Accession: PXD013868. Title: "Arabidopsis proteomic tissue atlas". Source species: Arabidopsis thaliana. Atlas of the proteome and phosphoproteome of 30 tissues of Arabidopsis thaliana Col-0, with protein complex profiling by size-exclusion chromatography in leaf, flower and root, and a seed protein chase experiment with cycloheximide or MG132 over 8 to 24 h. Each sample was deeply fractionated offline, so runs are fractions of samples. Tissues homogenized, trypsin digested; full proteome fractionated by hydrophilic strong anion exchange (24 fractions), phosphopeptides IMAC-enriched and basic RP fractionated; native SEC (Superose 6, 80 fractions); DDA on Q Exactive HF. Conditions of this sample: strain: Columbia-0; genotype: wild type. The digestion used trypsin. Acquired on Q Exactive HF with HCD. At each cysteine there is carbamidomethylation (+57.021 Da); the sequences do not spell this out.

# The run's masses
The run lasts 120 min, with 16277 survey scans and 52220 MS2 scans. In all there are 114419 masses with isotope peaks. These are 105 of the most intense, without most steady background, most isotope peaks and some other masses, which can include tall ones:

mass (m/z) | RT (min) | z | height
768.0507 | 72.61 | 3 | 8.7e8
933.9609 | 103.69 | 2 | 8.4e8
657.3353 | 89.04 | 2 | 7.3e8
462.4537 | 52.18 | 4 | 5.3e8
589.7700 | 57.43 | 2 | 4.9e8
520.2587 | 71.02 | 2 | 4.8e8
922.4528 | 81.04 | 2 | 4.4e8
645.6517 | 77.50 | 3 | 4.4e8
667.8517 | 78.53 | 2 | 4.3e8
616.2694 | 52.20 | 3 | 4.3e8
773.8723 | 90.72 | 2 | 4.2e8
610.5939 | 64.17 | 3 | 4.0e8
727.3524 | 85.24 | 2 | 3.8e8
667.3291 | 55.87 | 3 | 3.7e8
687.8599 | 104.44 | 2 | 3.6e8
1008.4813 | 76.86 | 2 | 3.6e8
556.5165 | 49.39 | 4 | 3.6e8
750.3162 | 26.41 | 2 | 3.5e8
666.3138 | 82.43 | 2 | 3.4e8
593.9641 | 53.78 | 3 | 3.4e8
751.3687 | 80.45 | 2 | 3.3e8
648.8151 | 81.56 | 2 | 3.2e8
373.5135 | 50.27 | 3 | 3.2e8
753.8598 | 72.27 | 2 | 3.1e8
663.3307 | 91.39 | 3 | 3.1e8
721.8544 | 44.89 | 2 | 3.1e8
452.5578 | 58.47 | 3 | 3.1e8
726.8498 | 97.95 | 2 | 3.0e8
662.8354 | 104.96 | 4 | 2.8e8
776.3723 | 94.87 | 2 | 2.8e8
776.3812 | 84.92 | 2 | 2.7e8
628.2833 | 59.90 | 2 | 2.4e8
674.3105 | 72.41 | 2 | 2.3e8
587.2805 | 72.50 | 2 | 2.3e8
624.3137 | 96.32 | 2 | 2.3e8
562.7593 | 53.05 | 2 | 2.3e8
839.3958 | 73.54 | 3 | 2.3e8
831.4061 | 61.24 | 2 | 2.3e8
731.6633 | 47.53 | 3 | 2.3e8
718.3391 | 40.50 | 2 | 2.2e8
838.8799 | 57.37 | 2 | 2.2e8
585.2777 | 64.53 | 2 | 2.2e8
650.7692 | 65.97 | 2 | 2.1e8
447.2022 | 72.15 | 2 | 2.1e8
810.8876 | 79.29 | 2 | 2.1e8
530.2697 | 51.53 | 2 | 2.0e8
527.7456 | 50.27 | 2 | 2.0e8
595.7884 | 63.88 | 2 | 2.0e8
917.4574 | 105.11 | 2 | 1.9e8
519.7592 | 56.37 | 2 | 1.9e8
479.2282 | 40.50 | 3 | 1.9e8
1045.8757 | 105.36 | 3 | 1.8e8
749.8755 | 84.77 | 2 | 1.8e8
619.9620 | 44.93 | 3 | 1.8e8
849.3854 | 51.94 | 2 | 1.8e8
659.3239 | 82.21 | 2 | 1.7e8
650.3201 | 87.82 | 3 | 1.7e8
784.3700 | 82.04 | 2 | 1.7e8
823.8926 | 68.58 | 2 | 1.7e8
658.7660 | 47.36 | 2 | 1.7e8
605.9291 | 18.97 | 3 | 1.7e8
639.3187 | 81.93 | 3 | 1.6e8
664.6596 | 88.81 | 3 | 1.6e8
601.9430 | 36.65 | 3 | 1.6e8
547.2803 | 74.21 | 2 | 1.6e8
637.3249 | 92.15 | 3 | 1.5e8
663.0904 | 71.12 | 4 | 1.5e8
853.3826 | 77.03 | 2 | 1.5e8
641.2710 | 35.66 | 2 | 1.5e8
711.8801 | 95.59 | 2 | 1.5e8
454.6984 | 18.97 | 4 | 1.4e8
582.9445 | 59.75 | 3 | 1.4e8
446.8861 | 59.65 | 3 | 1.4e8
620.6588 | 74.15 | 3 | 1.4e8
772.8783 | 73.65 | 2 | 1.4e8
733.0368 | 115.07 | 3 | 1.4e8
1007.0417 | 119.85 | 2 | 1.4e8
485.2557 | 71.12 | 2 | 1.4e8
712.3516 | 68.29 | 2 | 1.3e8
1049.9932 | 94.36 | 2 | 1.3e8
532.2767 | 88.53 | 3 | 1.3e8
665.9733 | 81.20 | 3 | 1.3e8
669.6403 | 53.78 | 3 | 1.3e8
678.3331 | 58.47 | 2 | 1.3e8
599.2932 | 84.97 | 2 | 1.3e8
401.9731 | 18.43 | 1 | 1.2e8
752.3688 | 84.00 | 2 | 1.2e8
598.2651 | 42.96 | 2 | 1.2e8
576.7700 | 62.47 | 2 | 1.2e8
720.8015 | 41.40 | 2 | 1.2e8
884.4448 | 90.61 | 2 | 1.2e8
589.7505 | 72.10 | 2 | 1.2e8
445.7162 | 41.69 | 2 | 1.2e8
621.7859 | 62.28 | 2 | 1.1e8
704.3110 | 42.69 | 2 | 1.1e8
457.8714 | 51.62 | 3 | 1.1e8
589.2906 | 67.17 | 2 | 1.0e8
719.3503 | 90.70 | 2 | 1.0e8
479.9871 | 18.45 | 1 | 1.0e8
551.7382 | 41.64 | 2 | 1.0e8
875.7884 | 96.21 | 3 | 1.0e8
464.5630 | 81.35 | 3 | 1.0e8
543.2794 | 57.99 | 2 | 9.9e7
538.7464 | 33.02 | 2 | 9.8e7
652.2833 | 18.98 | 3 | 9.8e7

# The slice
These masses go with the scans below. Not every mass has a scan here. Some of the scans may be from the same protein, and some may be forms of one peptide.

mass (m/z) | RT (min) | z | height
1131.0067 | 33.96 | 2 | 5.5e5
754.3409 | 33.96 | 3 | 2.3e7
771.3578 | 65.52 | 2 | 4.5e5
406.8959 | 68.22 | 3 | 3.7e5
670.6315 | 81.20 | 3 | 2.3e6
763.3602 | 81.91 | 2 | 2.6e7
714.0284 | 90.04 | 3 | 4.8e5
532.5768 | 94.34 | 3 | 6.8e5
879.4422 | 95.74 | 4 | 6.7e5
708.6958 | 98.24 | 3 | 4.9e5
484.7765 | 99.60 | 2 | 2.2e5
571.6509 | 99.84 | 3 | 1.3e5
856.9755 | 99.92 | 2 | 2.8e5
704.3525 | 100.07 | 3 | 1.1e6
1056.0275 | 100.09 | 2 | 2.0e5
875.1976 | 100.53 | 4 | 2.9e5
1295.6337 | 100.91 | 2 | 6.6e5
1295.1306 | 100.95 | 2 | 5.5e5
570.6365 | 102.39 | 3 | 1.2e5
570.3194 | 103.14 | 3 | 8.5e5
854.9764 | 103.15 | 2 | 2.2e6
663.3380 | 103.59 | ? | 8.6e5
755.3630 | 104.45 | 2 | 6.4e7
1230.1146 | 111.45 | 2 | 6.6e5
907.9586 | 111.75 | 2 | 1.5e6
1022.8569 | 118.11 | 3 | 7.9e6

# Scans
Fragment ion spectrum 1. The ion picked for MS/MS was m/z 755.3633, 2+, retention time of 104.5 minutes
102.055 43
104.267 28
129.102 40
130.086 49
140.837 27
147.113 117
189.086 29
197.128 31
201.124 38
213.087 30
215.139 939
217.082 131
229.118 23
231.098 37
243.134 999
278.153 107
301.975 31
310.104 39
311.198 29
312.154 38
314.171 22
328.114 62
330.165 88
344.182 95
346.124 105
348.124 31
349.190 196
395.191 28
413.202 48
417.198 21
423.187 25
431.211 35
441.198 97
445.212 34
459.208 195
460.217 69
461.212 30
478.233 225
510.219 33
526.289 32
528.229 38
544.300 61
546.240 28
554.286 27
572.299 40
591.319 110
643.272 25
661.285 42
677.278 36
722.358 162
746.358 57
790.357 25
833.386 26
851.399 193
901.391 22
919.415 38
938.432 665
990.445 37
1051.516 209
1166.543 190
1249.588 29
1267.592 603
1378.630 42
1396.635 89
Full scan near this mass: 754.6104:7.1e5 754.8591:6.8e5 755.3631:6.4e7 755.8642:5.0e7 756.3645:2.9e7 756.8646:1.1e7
ID: IETDLSEMIEAMK
Reliability: confident
Source protein: ATP synthase subunit O, mitochondrial (At5g13450, Q96251)
Labelled peaks: 102.055 -> Imm-E | 129.102 -> y1-H2O | 130.086 -> y1-NH3 | 147.113 -> y1 | 189.086 -> internal TD-CO | 201.124 -> internal LS | 213.087 -> internal ET-H2O | 215.139 -> a2 | 217.082 -> internal TD | 229.118 -> internal DL | 231.098 -> internal ET | 243.134 -> b2 | 278.153 -> y2 | 312.154 -> internal TDL-H2O | 314.171 -> internal IEA | 328.114 -> internal ETD-H2O | 330.165 -> internal TDL | 344.182 -> b3 | 346.124 -> internal ETD | 348.124 -> internal SEM | 349.190 -> y3 | 417.198 -> y7-H2O++ | 431.211 -> a4 | 441.198 -> b4-H2O | 445.212 -> internal MIEA | 459.208 -> b4 | 460.217 -> y4-H2O | 461.212 -> y4-NH3 | 478.233 -> y4 | 554.286 -> b5-H2O | 591.319 -> y5 | 722.358 -> y6 | 746.358 -> parent-H2O++ | 833.386 -> y7-H2O | 851.399 -> y7 | 901.391 -> b8-H2O | 919.415 -> b8 | 938.432 -> y8 | 1051.516 -> y9 | 1166.543 -> y10 | 1249.588 -> y11-H2O | 1267.592 -> y11 | 1378.630 -> y12-H2O | 1396.635 -> y12

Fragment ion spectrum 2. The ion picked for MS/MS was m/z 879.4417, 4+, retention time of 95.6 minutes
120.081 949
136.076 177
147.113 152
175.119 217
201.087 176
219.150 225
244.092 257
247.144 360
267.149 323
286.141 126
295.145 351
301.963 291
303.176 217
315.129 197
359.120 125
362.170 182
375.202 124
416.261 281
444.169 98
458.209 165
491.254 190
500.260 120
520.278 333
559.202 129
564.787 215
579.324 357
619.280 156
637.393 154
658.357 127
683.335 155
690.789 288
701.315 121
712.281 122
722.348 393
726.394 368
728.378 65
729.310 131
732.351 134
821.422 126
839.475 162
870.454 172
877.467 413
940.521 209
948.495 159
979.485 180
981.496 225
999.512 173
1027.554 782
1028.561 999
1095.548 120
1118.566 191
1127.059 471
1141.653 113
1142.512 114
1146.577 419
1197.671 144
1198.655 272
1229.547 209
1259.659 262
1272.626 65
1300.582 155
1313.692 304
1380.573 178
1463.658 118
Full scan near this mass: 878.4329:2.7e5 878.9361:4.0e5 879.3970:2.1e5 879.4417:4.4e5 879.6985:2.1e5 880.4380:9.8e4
ID: IRAEEEGLTFIPPFDHPDVIAGQGTVGM(+15.99)EITR at M+3
Reliability: tentative
Source protein: Threonine dehydratase biosynthetic, chloroplastic (OMR1, Q9ZSS6), if the peptide is right
Labelled peaks: 120.081 -> Imm-F | 175.119 -> y1 | 491.254 -> b9-H2O++ | 500.260 -> b9++ | 564.787 -> b10-H2O++ | 658.357 -> y6-CH4SO | 722.348 -> y6 | 821.422 -> y7 | 979.485 -> y9 | 981.496 -> b9-H2O | 999.512 -> b9 | 1127.059 -> y21++ | 1146.577 -> b10 | 1259.659 -> b11

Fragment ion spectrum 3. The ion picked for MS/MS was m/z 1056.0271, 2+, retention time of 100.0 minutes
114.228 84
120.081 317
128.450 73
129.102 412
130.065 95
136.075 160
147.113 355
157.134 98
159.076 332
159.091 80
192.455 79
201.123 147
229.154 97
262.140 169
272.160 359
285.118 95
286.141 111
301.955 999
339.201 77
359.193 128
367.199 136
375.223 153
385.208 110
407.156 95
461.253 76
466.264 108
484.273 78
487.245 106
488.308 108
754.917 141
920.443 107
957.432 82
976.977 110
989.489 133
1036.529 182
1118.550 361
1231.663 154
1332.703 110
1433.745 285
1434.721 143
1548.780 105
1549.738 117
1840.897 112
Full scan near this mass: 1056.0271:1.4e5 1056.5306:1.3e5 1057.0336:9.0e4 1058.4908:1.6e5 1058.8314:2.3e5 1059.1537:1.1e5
ID: SALSGFDTTIEEDEKLLDK
Reliability: confident
Source protein: [Fructose-bisphosphate aldolase]-lysine N-methyltransferase, chloroplastic (LSMT-L, Q9XI84)
Labelled peaks: 120.081 -> Imm-F | 129.102 -> y1-H2O | 147.113 -> y1 | 159.076 -> b2 | 201.123 -> internal LS | 262.140 -> y2 | 272.160 -> b3 | 359.193 -> b4 | 375.223 -> y3 | 407.156 -> internal SGFD | 488.308 -> y4 | 920.443 -> y16++ | 976.977 -> y17++ | 1118.550 -> y9 | 1231.663 -> y10 | 1332.703 -> y11 | 1433.745 -> y12 | 1548.780 -> y13

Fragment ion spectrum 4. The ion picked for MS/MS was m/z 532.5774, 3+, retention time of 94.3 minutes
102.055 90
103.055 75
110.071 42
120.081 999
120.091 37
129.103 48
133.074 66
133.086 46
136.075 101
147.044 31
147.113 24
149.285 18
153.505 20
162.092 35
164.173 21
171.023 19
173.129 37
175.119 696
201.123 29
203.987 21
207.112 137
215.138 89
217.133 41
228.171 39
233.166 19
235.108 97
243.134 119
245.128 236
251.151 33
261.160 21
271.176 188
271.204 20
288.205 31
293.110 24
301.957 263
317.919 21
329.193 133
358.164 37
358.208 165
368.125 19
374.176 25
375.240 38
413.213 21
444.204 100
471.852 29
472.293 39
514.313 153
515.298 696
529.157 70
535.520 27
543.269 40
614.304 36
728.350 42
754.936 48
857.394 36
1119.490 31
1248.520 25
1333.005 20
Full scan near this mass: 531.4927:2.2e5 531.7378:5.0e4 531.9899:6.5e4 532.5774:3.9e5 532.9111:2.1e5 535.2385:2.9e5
ID: FSLEDFENAVCHK
Reliability: confident
Source protein: DDT domain-containing protein (Q9FNM6)
Labelled peaks: 102.055 -> Imm-E | 110.071 -> Imm-H | 120.081 -> Imm-F | 129.103 -> y1-H2O | 147.113 -> y1 | 207.112 -> a2 | 235.108 -> b2 | 444.204 -> y3 | 543.269 -> y4 | 614.304 -> y5 | 728.350 -> y6 | 857.394 -> y7 | 1119.490 -> y9 | 1248.520 -> y10

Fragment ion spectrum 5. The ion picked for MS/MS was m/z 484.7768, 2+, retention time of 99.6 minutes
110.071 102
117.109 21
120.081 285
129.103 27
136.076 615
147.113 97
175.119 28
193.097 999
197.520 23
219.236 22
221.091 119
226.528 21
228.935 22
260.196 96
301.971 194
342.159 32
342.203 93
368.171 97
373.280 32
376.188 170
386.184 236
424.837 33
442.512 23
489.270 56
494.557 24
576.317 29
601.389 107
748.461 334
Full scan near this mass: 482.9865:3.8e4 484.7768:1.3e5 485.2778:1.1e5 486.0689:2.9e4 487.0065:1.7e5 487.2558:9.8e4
ID: GYFDLLIK
Reliability: confident
Source protein: NADH-cytochrome b5 reductase-like protein (CBR2, P83291)
Labelled peaks: 120.081 -> Imm-F | 129.103 -> y1-H2O | 136.076 -> Imm-Y | 147.113 -> y1 | 193.097 -> a2 | 221.091 -> b2 | 260.196 -> y2 | 342.203 -> internal DLL | 373.280 -> y3 | 376.188 -> internal FDL | 489.270 -> internal FDLL | 601.389 -> y5 | 748.461 -> y6

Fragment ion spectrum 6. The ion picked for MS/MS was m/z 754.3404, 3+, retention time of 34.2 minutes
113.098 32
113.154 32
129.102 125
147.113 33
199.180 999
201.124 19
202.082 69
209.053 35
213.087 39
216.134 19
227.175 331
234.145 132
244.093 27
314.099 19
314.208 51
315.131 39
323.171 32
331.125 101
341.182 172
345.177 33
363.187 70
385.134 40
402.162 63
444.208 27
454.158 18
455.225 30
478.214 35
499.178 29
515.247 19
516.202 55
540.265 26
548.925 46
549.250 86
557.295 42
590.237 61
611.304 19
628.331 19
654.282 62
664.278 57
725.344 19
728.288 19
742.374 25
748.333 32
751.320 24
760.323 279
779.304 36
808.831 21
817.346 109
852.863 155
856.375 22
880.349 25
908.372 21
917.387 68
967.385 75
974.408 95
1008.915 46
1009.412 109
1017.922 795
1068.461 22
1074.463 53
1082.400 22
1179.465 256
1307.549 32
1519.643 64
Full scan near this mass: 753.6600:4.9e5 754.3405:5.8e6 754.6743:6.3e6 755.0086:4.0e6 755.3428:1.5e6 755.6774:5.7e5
ID: LISNEANPDKPDSTDDADESK
Reliability: confident
Source protein: K+-H+ exchange-like protein (AXX17_At1g48190, A0A178WHB2)
Labelled peaks: 129.102 -> y1-H2O | 147.113 -> y1 | 199.180 -> a2 | 201.124 -> internal IS | 202.082 -> internal SN | 213.087 -> internal PD | 216.134 -> y2-H2O | 227.175 -> b2 | 234.145 -> y2 | 244.093 -> internal NE | 314.208 -> b3 | 315.131 -> internal NEA | 331.125 -> internal SNE | 341.182 -> internal PDK | 345.177 -> y3-H2O | 363.187 -> y3 | 402.162 -> internal SNEA | 444.208 -> internal ISNE | 455.225 -> internal NPDK | 478.214 -> y4 | 540.265 -> b5-NH3 | 549.250 -> y5 | 557.295 -> b5 | 590.237 -> y11++ | 611.304 -> b6-NH3 | 628.331 -> b6 | 654.282 -> y12++ | 664.278 -> y6 | 725.344 -> b7-NH3 | 742.374 -> b7 | 748.333 -> parent-H2O+++ | 751.320 -> y14-H2O++ | 760.323 -> y14++ | 779.304 -> y7 | 808.831 -> y15-NH3++ | 817.346 -> y15++ | 852.863 -> y16++ | 880.349 -> y8 | 908.372 -> y17-H2O++ | 917.387 -> y17++ | 967.385 -> y9 | 974.408 -> y18++ | 1008.915 -> y19-H2O++ | 1009.412 -> y19-NH3++ | 1017.922 -> y19++ | 1074.463 -> y20++ | 1179.465 -> y11 | 1307.549 -> y12 | 1519.643 -> y14

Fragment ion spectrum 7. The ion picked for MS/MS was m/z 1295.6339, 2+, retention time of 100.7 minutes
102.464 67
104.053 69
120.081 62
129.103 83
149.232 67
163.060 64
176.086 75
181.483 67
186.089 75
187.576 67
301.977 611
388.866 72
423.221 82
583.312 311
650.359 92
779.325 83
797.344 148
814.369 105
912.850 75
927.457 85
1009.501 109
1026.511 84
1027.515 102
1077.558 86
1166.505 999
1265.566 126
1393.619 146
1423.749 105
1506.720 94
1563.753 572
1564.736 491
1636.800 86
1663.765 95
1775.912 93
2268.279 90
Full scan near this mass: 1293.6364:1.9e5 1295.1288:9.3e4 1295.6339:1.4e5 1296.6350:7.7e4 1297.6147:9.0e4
ID: GQGETGANVLVGIQVPEQEMEEFK at M+1
Reliability: fairly confident
Source protein: Threonine dehydratase biosynthetic, chloroplastic (OMR1, Q9ZSS6)
Labelled peaks: 104.053 -> Imm-M | 120.081 -> Imm-F | 129.103 -> y1-H2O | 186.089 -> b2 | 423.221 -> y3 | 797.344 -> b9-NH3 | 814.369 -> b9 | 927.457 -> b10 | 1009.501 -> b11-NH3 | 1026.511 -> b11 | 1027.515 -> b11 13C | 1166.505 -> y9 | 1265.566 -> y10 | 1393.619 -> y11 | 1423.749 -> b15 | 1506.720 -> y12 | 1563.753 -> y13 | 1775.912 -> y15

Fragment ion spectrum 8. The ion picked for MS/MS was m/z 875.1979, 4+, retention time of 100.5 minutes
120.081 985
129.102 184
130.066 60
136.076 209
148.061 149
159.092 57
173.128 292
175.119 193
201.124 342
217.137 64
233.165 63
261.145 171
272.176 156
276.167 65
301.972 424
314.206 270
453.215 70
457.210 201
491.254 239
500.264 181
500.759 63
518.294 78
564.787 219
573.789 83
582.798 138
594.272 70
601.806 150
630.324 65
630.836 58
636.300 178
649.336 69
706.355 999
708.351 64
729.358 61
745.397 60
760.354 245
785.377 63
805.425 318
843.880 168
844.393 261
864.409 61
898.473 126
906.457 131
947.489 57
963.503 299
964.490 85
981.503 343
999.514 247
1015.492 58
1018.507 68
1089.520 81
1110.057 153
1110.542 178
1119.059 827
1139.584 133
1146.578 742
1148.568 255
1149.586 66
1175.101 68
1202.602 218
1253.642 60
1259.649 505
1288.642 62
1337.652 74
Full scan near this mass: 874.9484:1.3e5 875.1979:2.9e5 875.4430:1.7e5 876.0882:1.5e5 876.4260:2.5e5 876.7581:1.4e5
ID: IRAEEEGLTFIPPFDHPDVIAGQGTVGMEITR at M+2
Reliability: fairly confident
Source protein: Threonine dehydratase biosynthetic, chloroplastic (OMR1, Q9ZSS6)
Labelled peaks: 120.081 -> Imm-F | 173.128 -> internal TV-CO | 175.119 -> y1 | 201.124 -> internal TV | 276.167 -> y2 | 457.210 -> internal PPFD | 491.254 -> b9-H2O++ | 500.264 -> b9++ | 518.294 -> y4 | 564.787 -> b10-H2O++ | 573.789 -> b10++ | 594.272 -> internal PPFDH | 601.806 -> y12-NH3++ | 630.324 -> b11++ | 649.336 -> y5 | 706.355 -> y6 | 785.377 -> b7 | 805.425 -> y7 | 898.473 -> b8 | 906.457 -> y8 | 963.503 -> y9 | 981.503 -> b9-H2O | 999.514 -> b9 | 1110.057 -> y21-H2O++ | 1110.542 -> y21-NH3++ | 1119.059 -> y21++ | 1146.578 -> b10 | 1148.568 -> y11 | 1202.602 -> y12-NH3 | 1259.649 -> b11 | 1337.652 -> b25-NH3++

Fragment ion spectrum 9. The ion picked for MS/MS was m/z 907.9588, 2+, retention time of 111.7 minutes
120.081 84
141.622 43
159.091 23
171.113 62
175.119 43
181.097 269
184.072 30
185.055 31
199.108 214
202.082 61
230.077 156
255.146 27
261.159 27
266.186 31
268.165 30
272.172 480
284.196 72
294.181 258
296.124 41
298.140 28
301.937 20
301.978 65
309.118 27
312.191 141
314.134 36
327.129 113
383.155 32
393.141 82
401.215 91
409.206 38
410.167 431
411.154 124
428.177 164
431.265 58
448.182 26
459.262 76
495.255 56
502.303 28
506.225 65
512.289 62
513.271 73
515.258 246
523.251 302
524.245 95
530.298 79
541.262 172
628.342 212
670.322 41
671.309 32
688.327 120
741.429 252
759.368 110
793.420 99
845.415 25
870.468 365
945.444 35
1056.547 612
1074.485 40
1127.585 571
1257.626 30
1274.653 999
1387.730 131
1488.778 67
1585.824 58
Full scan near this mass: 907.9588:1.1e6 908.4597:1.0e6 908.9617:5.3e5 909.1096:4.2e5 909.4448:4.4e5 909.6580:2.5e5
ID: NDPTIFAWELINEPR
Reliability: confident
Source protein: Riboflavin synthase (AT9943_LOCUS7240, A0A7G2E9R5) (or a close relative)
Labelled peaks: 120.081 -> Imm-F | 159.091 -> Imm-W | 171.113 -> internal PT-CO | 175.119 -> y1 | 181.097 -> internal PT-H2O | 199.108 -> internal PT | 202.082 -> a2 | 230.077 -> b2 | 255.146 -> y2-NH3 | 261.159 -> internal IF | 272.172 -> y2 | 294.181 -> internal PTI-H2O | 296.124 -> internal DPT-H2O | 309.118 -> b3-H2O | 312.191 -> internal PTI | 314.134 -> internal DPT | 327.129 -> b3 | 401.215 -> y3 | 410.167 -> b4-H2O | 411.154 -> b4-NH3 | 428.177 -> b4 | 459.262 -> internal PTIF | 513.271 -> a5 | 515.258 -> y4 | 523.251 -> b5-H2O | 530.298 -> internal PTIFA | 541.262 -> b5 | 628.342 -> y5 | 670.322 -> b6-H2O | 671.309 -> b6-NH3 | 688.327 -> b6 | 741.429 -> y6 | 759.368 -> b7 | 793.420 -> y13++ | 870.468 -> y7 | 945.444 -> b8 | 1056.547 -> y8 | 1074.485 -> b9 | 1127.585 -> y9 | 1257.626 -> y10-NH3 | 1274.653 -> y10 | 1387.730 -> y11 | 1488.778 -> y12 | 1585.824 -> y13

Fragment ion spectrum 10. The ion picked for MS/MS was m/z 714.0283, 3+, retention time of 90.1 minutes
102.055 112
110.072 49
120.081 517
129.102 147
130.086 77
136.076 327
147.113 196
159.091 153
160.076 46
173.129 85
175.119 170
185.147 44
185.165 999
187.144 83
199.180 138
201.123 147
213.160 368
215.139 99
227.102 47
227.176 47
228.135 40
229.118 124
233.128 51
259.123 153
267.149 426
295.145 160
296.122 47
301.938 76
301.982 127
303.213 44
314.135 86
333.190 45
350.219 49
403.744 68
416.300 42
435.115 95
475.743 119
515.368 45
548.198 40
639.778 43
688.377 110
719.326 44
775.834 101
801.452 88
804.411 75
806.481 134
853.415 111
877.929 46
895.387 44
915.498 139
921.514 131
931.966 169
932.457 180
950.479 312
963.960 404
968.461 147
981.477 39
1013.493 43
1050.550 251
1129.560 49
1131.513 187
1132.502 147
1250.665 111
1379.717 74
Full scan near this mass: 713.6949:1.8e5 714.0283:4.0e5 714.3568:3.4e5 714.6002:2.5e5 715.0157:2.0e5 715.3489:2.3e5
ID: IVGDM(+15.99)DLESIEDGSFVLKR at M+1
Reliability: confident
Source protein: Phytochrome B (PHYB, P14713)
Labelled peaks: 102.055 -> Imm-E | 120.081 -> Imm-F | 175.119 -> y1 | 185.165 -> a2 | 213.160 -> b2 | 303.213 -> y2 | 403.744 -> y7++ | 416.300 -> y3 | 435.115 -> internal GDM(+15.99)D | 515.368 -> y4 | 804.411 -> y14++ | 806.481 -> y7 | 877.929 -> y15++ | 921.514 -> y8 | 963.960 -> y17++ | 1013.493 -> y18++ | 1050.550 -> y9 | 1250.665 -> y11 | 1379.717 -> y12

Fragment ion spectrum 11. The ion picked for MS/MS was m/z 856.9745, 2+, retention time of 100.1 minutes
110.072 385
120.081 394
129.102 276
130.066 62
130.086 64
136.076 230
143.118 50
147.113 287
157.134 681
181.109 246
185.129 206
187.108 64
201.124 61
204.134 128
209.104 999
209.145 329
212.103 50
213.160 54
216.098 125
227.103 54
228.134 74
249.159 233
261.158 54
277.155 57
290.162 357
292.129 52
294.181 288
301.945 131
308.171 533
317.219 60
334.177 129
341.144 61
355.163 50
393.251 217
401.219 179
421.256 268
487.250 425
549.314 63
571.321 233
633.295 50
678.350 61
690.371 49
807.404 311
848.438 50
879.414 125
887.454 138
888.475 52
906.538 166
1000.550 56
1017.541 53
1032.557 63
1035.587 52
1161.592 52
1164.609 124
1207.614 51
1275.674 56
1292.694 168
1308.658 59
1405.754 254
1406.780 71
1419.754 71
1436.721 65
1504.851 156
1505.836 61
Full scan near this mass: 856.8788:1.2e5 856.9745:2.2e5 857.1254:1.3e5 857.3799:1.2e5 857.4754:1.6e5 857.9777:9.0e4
ID: HAVIQEEPLW(+3.99)IVFK
Reliability: fairly confident
Source protein: Probable pectate lyase 20 (At5g48900, Q93WF1) (or a close relative)
Labelled peaks: 110.072 -> Imm-H | 120.081 -> Imm-F | 129.102 -> y1-H2O | 130.086 -> y1-NH3 | 147.113 -> y1 | 181.109 -> a2 | 209.104 -> b2 | 213.160 -> internal VI | 227.103 -> internal EP | 277.155 -> y2-NH3 | 290.162 -> b3-H2O | 294.181 -> y2 | 308.171 -> b3 | 393.251 -> y3 | 401.219 -> internal PLW(+3.99) | 421.256 -> b4 | 549.314 -> b5 | 678.350 -> b6 | 807.404 -> b7 | 906.538 -> y7 | 1017.541 -> b9 | 1035.587 -> y8 | 1164.609 -> y9 | 1207.614 -> b10 | 1275.674 -> y10-NH3 | 1292.694 -> y10 | 1405.754 -> y11 | 1419.754 -> b12 | 1504.851 -> y12

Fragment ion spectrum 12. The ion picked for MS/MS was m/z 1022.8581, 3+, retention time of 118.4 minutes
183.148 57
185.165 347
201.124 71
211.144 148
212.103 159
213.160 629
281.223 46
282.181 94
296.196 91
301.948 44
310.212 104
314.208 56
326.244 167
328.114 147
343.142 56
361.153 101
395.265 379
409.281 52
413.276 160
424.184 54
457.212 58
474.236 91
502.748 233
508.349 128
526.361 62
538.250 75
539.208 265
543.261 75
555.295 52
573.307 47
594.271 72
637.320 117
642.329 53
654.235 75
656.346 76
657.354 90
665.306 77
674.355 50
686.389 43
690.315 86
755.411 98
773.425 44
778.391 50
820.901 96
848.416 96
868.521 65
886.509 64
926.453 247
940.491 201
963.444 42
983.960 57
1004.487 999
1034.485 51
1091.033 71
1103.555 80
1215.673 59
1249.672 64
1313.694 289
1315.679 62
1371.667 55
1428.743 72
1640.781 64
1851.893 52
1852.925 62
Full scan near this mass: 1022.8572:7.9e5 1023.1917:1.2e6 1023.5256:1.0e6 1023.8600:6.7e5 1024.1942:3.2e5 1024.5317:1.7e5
ID: VLLSICSLLTDPNPDDPLVPEIAHM(+15.99)YK
Reliability: confident
Source protein: Ubiquitin-conjugating enzyme E2 28 (UBC28, Q94F47) (or a close relative)
Labelled peaks: 183.148 -> internal PL-CO | 185.165 -> a2 | 201.124 -> internal LS | 211.144 -> internal PL | 212.103 -> internal PN | 213.160 -> b2 | 296.196 -> internal LLS-H2O | 310.212 -> internal PLV | 314.208 -> internal LLS | 326.244 -> b3 | 328.114 -> internal PDD | 343.142 -> internal SIC-H2O | 361.153 -> internal SIC | 395.265 -> b4-H2O | 413.276 -> b4 | 424.184 -> internal DPNP | 457.212 -> y3 | 474.236 -> internal LSIC | 502.748 -> y8++ | 508.349 -> b5-H2O | 526.361 -> b5 | 538.250 -> internal PDDPL | 539.208 -> internal PNPDD | 594.271 -> y4 | 637.320 -> internal PDDPLV | 657.354 -> y11++ | 665.306 -> y5 | 686.389 -> b6 | 755.411 -> b7-H2O | 773.425 -> b7 | 778.391 -> y6 | 820.901 -> y14++ | 886.509 -> b8 | 926.453 -> y16++ | 940.491 -> y8-CH4SO | 983.960 -> y17++ | 1004.487 -> y8 | 1034.485 -> y18++ | 1091.033 -> y19++ | 1103.555 -> y9 | 1215.673 -> b11 | 1313.694 -> y11 | 1640.781 -> y14 | 1851.893 -> y16

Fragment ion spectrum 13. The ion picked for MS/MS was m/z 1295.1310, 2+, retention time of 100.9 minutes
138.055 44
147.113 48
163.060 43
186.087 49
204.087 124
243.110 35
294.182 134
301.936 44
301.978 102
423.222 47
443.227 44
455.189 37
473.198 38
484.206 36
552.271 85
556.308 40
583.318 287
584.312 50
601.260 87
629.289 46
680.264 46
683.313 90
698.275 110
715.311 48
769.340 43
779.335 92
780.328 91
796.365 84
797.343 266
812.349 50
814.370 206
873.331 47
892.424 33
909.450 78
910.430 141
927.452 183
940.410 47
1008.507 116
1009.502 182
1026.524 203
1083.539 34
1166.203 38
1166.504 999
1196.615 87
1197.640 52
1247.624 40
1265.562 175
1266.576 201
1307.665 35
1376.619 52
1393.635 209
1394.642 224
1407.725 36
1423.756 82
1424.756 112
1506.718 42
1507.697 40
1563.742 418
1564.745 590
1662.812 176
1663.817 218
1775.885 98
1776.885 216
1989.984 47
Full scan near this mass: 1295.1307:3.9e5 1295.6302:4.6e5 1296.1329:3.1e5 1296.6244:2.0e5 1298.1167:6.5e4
ID: GQGETGANVLVGIQVPEQEMEEFK
Reliability: confident
Source protein: Threonine dehydratase biosynthetic, chloroplastic (OMR1, Q9ZSS6)
Labelled peaks: 147.113 -> y1 | 186.087 -> b2 | 243.110 -> b3 | 294.182 -> y2 | 423.222 -> y3 | 455.189 -> b5-H2O | 473.198 -> b5 | 484.206 -> internal PEQE | 552.271 -> y4 | 601.260 -> b7 | 683.313 -> y5 | 698.275 -> b8-NH3 | 715.311 -> b8 | 796.365 -> b9-H2O | 797.343 -> b9-NH3 | 812.349 -> y6 | 814.370 -> b9 | 909.450 -> b10-H2O | 910.430 -> b10-NH3 | 927.452 -> b10 | 940.410 -> y7 | 1008.507 -> b11-H2O | 1009.502 -> b11-NH3 | 1026.524 -> b11 | 1083.539 -> b12 | 1166.504 -> y9 | 1196.615 -> b13 | 1265.562 -> y10 | 1266.576 -> y10 13C | 1307.665 -> b14-NH3 | 1376.619 -> y11-NH3 | 1393.635 -> y11 | 1394.642 -> y11 13C | 1423.756 -> b15 | 1424.756 -> b15 13C | 1506.718 -> y12 | 1563.742 -> y13 | 1564.745 -> y13 13C | 1662.812 -> y14 | 1663.817 -> y14 13C | 1775.885 -> y15

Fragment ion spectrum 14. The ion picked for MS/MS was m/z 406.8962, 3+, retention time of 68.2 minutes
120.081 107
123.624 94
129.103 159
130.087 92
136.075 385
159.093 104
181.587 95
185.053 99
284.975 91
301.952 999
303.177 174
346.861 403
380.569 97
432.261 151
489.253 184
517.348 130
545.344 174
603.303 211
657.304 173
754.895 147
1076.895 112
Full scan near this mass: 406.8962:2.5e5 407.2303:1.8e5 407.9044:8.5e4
ID: KFGVLANWQR
Reliability: confident
Source protein: Ubiquitin-conjugating enzyme E2 variant 1C (UEV1C, Q9SJ44)
Labelled peaks: 120.081 -> Imm-F | 159.093 -> Imm-W | 303.177 -> y2 | 432.261 -> b4 | 489.253 -> y3 | 517.348 -> a5 | 545.344 -> b5 | 603.303 -> y4 | 657.304 -> y5-NH3

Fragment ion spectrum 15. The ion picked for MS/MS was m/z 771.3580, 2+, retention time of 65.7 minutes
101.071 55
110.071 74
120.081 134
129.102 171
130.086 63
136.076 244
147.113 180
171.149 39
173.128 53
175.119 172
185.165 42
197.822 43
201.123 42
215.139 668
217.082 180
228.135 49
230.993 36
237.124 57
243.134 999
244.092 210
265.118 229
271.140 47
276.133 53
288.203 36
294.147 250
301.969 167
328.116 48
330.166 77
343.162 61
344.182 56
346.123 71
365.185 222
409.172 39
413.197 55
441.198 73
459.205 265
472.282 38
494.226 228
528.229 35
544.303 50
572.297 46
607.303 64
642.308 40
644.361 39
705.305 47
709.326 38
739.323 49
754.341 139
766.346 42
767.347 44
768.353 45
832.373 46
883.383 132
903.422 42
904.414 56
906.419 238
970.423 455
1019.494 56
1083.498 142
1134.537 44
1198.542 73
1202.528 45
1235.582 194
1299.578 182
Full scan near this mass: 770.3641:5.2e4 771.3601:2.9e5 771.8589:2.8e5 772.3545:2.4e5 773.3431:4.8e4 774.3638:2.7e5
Compared with scan 1, the neutral mass is about 31.99 Da heavier. The peaks in common include scan 1's b2, b3, b4 and y1. Moved by the same mass: that scan's y6 to 754.341, y7 to 883.383, y8 to 970.423, y9 to 1083.498, y10 to 1198.542.
ID: IETDLSEM(+15.99)IEAM(+15.99)K
Reliability: confident
Source protein: ATP synthase subunit O, mitochondrial (At5g13450, Q96251)
Labelled peaks: 129.102 -> y1-H2O | 130.086 -> y1-NH3 | 147.113 -> y1 | 173.128 -> internal LS-CO | 201.123 -> internal LS | 215.139 -> a2 | 217.082 -> internal TD | 243.134 -> b2 | 294.147 -> y2 | 328.116 -> internal ETD-H2O | 330.166 -> internal TDL | 344.182 -> b3 | 346.123 -> internal ETD | 365.185 -> y3 | 441.198 -> b4-H2O | 459.205 -> b4 | 494.226 -> y4 | 572.297 -> b5 | 607.303 -> y5 | 754.341 -> y6 | 883.383 -> y7 | 906.419 -> y8-CH4SO | 970.423 -> y8 | 1083.498 -> y9 | 1134.537 -> y10-CH4SO | 1198.542 -> y10 | 1235.582 -> y11-CH4SO | 1299.578 -> y11

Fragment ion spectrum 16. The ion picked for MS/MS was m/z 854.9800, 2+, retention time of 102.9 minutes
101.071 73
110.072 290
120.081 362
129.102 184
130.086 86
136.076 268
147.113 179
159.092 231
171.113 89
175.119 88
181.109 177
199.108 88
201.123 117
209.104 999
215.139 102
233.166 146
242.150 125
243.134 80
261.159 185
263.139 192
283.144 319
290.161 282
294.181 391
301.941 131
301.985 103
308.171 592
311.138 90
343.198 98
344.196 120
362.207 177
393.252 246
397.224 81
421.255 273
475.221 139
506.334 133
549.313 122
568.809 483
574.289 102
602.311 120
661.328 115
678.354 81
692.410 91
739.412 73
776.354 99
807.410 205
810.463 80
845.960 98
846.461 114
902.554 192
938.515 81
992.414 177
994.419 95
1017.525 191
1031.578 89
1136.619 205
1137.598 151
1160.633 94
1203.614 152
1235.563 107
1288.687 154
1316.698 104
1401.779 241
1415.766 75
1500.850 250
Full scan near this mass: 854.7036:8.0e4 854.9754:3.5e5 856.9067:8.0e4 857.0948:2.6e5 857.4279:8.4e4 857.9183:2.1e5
Against scan 11, this peptide measures about 3.99 Da lighter. Recurring here: that scan's b4, b5, b6, b7, b9, y1, y2 and y3. Moved by the same mass: that scan's b10 to 1203.614, b12 to 1415.766, y7 to 902.554, y8 to 1031.578, y9 to 1160.633.
ID: HAVIQEEPLWIVFK
Reliability: fairly confident
Source protein: Probable pectate lyase 20 (At5g48900, Q93WF1) (or a close relative)
Labelled peaks: 101.071 -> Imm-Q | 110.072 -> Imm-H | 120.081 -> Imm-F | 129.102 -> y1-H2O | 130.086 -> y1-NH3 | 147.113 -> y1 | 159.092 -> Imm-W | 171.113 -> internal AV | 181.109 -> a2 | 209.104 -> b2 | 242.150 -> internal IQ | 290.161 -> b3-H2O | 294.181 -> y2 | 308.171 -> b3 | 393.252 -> y3 | 397.224 -> internal PLW | 421.255 -> b4 | 506.334 -> y4 | 549.313 -> b5 | 602.311 -> b10++ | 661.328 -> b6-NH3 | 678.354 -> b6 | 692.410 -> y5 | 807.410 -> b7 | 845.960 -> parent-H2O++ | 846.461 -> parent-NH3++ | 902.554 -> y7 | 1017.525 -> b9 | 1031.578 -> y8 | 1160.633 -> y9 | 1203.614 -> b10 | 1288.687 -> y10 | 1316.698 -> b11 | 1401.779 -> y11 | 1415.766 -> b12 | 1500.850 -> y12

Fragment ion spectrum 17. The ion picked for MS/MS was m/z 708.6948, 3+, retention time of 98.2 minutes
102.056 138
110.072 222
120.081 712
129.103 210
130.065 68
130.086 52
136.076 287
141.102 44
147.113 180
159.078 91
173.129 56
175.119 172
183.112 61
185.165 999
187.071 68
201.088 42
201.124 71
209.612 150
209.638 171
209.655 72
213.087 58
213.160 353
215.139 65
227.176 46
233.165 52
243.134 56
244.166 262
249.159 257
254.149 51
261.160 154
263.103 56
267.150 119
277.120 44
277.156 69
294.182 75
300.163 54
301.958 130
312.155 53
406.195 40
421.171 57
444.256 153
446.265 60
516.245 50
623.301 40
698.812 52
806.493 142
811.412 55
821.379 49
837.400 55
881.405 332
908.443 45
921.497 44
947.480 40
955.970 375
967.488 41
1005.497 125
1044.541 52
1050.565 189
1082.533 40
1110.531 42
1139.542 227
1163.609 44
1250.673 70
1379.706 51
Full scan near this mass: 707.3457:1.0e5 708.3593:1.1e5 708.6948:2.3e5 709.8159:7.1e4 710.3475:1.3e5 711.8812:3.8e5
ID: IVGDMDLESIEDGSFVLKR at M+1
Reliability: confident
Source protein: Phytochrome B (PHYB, P14713)
Labelled peaks: 102.056 -> Imm-E | 120.081 -> Imm-F | 175.119 -> y1 | 185.165 -> a2 | 213.160 -> b2 | 516.245 -> b5 | 806.493 -> y7 | 921.497 -> y8 | 955.970 -> y17++ | 1005.497 -> y18++ | 1050.565 -> y9 | 1250.673 -> y11 | 1379.706 -> y12

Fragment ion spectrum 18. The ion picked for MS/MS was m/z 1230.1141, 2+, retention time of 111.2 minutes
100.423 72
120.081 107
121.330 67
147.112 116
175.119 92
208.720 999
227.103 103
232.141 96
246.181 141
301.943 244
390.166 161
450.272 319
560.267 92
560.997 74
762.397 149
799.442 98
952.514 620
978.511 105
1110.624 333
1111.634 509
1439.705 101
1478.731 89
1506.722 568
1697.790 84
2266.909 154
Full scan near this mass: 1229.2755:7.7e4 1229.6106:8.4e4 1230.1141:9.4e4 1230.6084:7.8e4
ID: no confident match

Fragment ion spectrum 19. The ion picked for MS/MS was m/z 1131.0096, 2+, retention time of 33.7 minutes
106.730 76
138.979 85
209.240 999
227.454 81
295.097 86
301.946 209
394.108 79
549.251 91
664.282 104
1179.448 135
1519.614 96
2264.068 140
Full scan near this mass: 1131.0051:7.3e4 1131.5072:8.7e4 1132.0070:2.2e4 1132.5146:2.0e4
Same neutral mass as scan 6, in a different charge state and at about the same time. The peaks in common include that scan's y5, y6, y11 and y14.
ID: LISNEANPDKPDSTDDADESK
Reliability: tentative
Source protein: K+-H+ exchange-like protein (AXX17_At1g48190, A0A178WHB2), if the peptide is right
Labelled peaks: 549.251 -> y5 | 664.282 -> y6 | 1179.448 -> y11 | 1519.614 -> y14

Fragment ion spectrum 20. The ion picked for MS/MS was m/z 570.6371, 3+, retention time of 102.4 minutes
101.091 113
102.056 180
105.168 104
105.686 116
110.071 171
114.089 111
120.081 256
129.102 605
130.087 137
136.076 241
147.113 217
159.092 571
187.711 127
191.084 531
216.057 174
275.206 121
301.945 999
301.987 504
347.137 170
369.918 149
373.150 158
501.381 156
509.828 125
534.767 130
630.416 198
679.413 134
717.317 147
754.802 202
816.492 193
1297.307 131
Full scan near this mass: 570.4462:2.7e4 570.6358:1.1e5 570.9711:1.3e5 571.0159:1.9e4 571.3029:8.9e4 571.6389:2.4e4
ID: M(+15.99)AQYAAELWELLKK
Reliability: fairly confident
Source protein: Ferredoxin--NADP reductase, leaf isozyme 2, chloroplastic (LFNR2, Q8W493)
Labelled peaks: 102.056 -> Imm-E | 129.102 -> y1-H2O | 130.087 -> y1-NH3 | 136.076 -> Imm-Y | 147.113 -> y1 | 159.092 -> Imm-W | 191.084 -> a2 | 275.206 -> y2 | 347.137 -> b3 | 501.381 -> y4 | 630.416 -> y5 | 717.317 -> b7-CH4SO | 816.492 -> y6

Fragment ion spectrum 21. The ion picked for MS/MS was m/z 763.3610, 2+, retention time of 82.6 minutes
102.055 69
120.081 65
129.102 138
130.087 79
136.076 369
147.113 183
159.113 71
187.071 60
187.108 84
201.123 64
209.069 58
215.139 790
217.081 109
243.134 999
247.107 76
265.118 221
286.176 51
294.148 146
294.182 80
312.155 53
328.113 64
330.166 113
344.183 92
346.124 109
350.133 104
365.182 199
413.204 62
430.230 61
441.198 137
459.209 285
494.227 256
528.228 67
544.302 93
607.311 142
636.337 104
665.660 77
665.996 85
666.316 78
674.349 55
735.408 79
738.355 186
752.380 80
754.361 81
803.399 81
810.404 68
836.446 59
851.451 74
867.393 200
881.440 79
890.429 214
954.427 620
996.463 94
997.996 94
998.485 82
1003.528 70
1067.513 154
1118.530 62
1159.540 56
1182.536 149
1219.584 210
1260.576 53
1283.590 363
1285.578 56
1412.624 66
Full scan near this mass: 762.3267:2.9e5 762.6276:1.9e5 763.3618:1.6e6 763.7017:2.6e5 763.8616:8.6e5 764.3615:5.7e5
Compared with scan 15, the neutral mass is about 15.99 Da lighter. Recurring here: that scan's b2, b3, b4, y1, y2, y3, y4 and y5. Moved by the same mass: that scan's y6 to 738.355, y7 to 867.393, y8 to 954.427, y9 to 1067.513, y10 to 1182.536.
ID: IETDLSEMIEAM(+15.99)K
Reliability: confident
Source protein: ATP synthase subunit O, mitochondrial (At5g13450, Q96251)
Labelled peaks: 102.055 -> Imm-E | 129.102 -> y1-H2O | 130.087 -> y1-NH3 | 147.113 -> y1 | 201.123 -> internal LS | 215.139 -> a2 | 217.081 -> internal TD | 243.134 -> b2 | 294.148 -> y2 | 312.155 -> internal TDL-H2O | 328.113 -> internal ETD-H2O | 330.166 -> internal TDL | 344.183 -> b3 | 346.124 -> internal ETD | 365.182 -> y3 | 430.230 -> y4-CH4SO | 441.198 -> b4-H2O | 459.209 -> b4 | 494.227 -> y4 | 607.311 -> y5 | 674.349 -> y6-CH4SO | 738.355 -> y6 | 754.361 -> parent-H2O++ | 803.399 -> y7-CH4SO | 867.393 -> y7 | 890.429 -> y8-CH4SO | 954.427 -> y8 | 1067.513 -> y9 | 1182.536 -> y10 | 1219.584 -> y11-CH4SO | 1283.590 -> y11 | 1412.624 -> y12

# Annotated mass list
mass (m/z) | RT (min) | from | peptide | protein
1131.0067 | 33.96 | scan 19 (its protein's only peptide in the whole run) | LISNEANPDKPDSTDDADESK (uncertain) | K+-H+ exchange-like protein (A0A178WHB2), if the peptide is right (rests on one peptide)
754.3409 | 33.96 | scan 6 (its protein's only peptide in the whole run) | LISNEANPDKPDSTDDADESK | K+-H+ exchange-like protein (A0A178WHB2) (rests on one peptide)
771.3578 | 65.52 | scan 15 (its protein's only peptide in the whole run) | IETDLSEM(+15.99)IEAM(+15.99)K | At5g13450 (rests on one peptide)
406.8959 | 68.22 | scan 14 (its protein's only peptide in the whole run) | KFGVLANWQR | UEV1C (rests on one peptide)
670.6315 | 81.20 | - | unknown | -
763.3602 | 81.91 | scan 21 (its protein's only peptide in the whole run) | IETDLSEMIEAM(+15.99)K | At5g13450 (rests on one peptide)
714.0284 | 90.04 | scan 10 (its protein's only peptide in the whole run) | IVGDM(+15.99)DLESIEDGSFVLKR at M+1 | PHYB (rests on one peptide)
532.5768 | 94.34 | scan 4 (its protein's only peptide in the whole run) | FSLEDFENAVCHK | DDT domain-containing protein (Q9FNM6) (rests on one peptide)
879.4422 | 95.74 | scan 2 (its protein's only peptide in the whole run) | IRAEEEGLTFIPPFDHPDVIAGQGTVGM(+15.99)EITR at M+3 (uncertain) | OMR1, if the peptide is right (rests on one peptide)
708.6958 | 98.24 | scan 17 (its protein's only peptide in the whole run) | IVGDMDLESIEDGSFVLKR at M+1 | PHYB (rests on one peptide)
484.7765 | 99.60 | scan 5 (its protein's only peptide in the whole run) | GYFDLLIK | CBR2 (rests on one peptide)
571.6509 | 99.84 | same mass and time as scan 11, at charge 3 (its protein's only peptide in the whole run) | HAVIQEEPLW(+3.99)IVFK | At5g48900 (or a close relative) (rests on one peptide)
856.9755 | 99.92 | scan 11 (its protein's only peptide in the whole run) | HAVIQEEPLW(+3.99)IVFK | At5g48900 (or a close relative) (rests on one peptide)
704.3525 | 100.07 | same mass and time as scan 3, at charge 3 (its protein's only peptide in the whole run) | SALSGFDTTIEEDEKLLDK | LSMT-L (rests on one peptide)
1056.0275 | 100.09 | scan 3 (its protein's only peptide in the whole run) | SALSGFDTTIEEDEKLLDK | LSMT-L (rests on one peptide)
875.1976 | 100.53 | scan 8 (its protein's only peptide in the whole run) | IRAEEEGLTFIPPFDHPDVIAGQGTVGMEITR at M+2 | OMR1 (rests on one peptide)
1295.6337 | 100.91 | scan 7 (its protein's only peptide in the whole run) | GQGETGANVLVGIQVPEQEMEEFK at M+1 | OMR1 (rests on one peptide)
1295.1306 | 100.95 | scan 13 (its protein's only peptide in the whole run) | GQGETGANVLVGIQVPEQEMEEFK | OMR1 (rests on one peptide)
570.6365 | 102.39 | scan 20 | M(+15.99)AQYAAELWELLKK | LFNR2
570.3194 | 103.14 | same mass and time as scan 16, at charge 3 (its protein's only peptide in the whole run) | HAVIQEEPLWIVFK | At5g48900 (or a close relative) (rests on one peptide)
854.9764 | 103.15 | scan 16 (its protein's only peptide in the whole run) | HAVIQEEPLWIVFK | At5g48900 (or a close relative) (rests on one peptide)
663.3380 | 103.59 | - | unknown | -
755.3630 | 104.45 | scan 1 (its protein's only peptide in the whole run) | IETDLSEMIEAMK | At5g13450 (rests on one peptide)
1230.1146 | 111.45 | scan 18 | unknown | -
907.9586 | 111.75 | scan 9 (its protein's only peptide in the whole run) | NDPTIFAWELINEPR | Riboflavin synthase (A0A7G2E9R5) (or a close relative) (rests on one peptide)
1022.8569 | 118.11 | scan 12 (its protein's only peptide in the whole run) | VLLSICSLLTDPNPDDPLVPEIAHM(+15.99)YK | UBC28 (or a close relative) (rests on one peptide)

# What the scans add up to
- Scans 7, 8 and 13: 2 peptides of Threonine dehydratase biosynthetic, chloroplastic (OMR1, Q9ZSS6). These scans cover residues 223-254 and 545-568 of its 592 residues. Scan 2 may belong here too.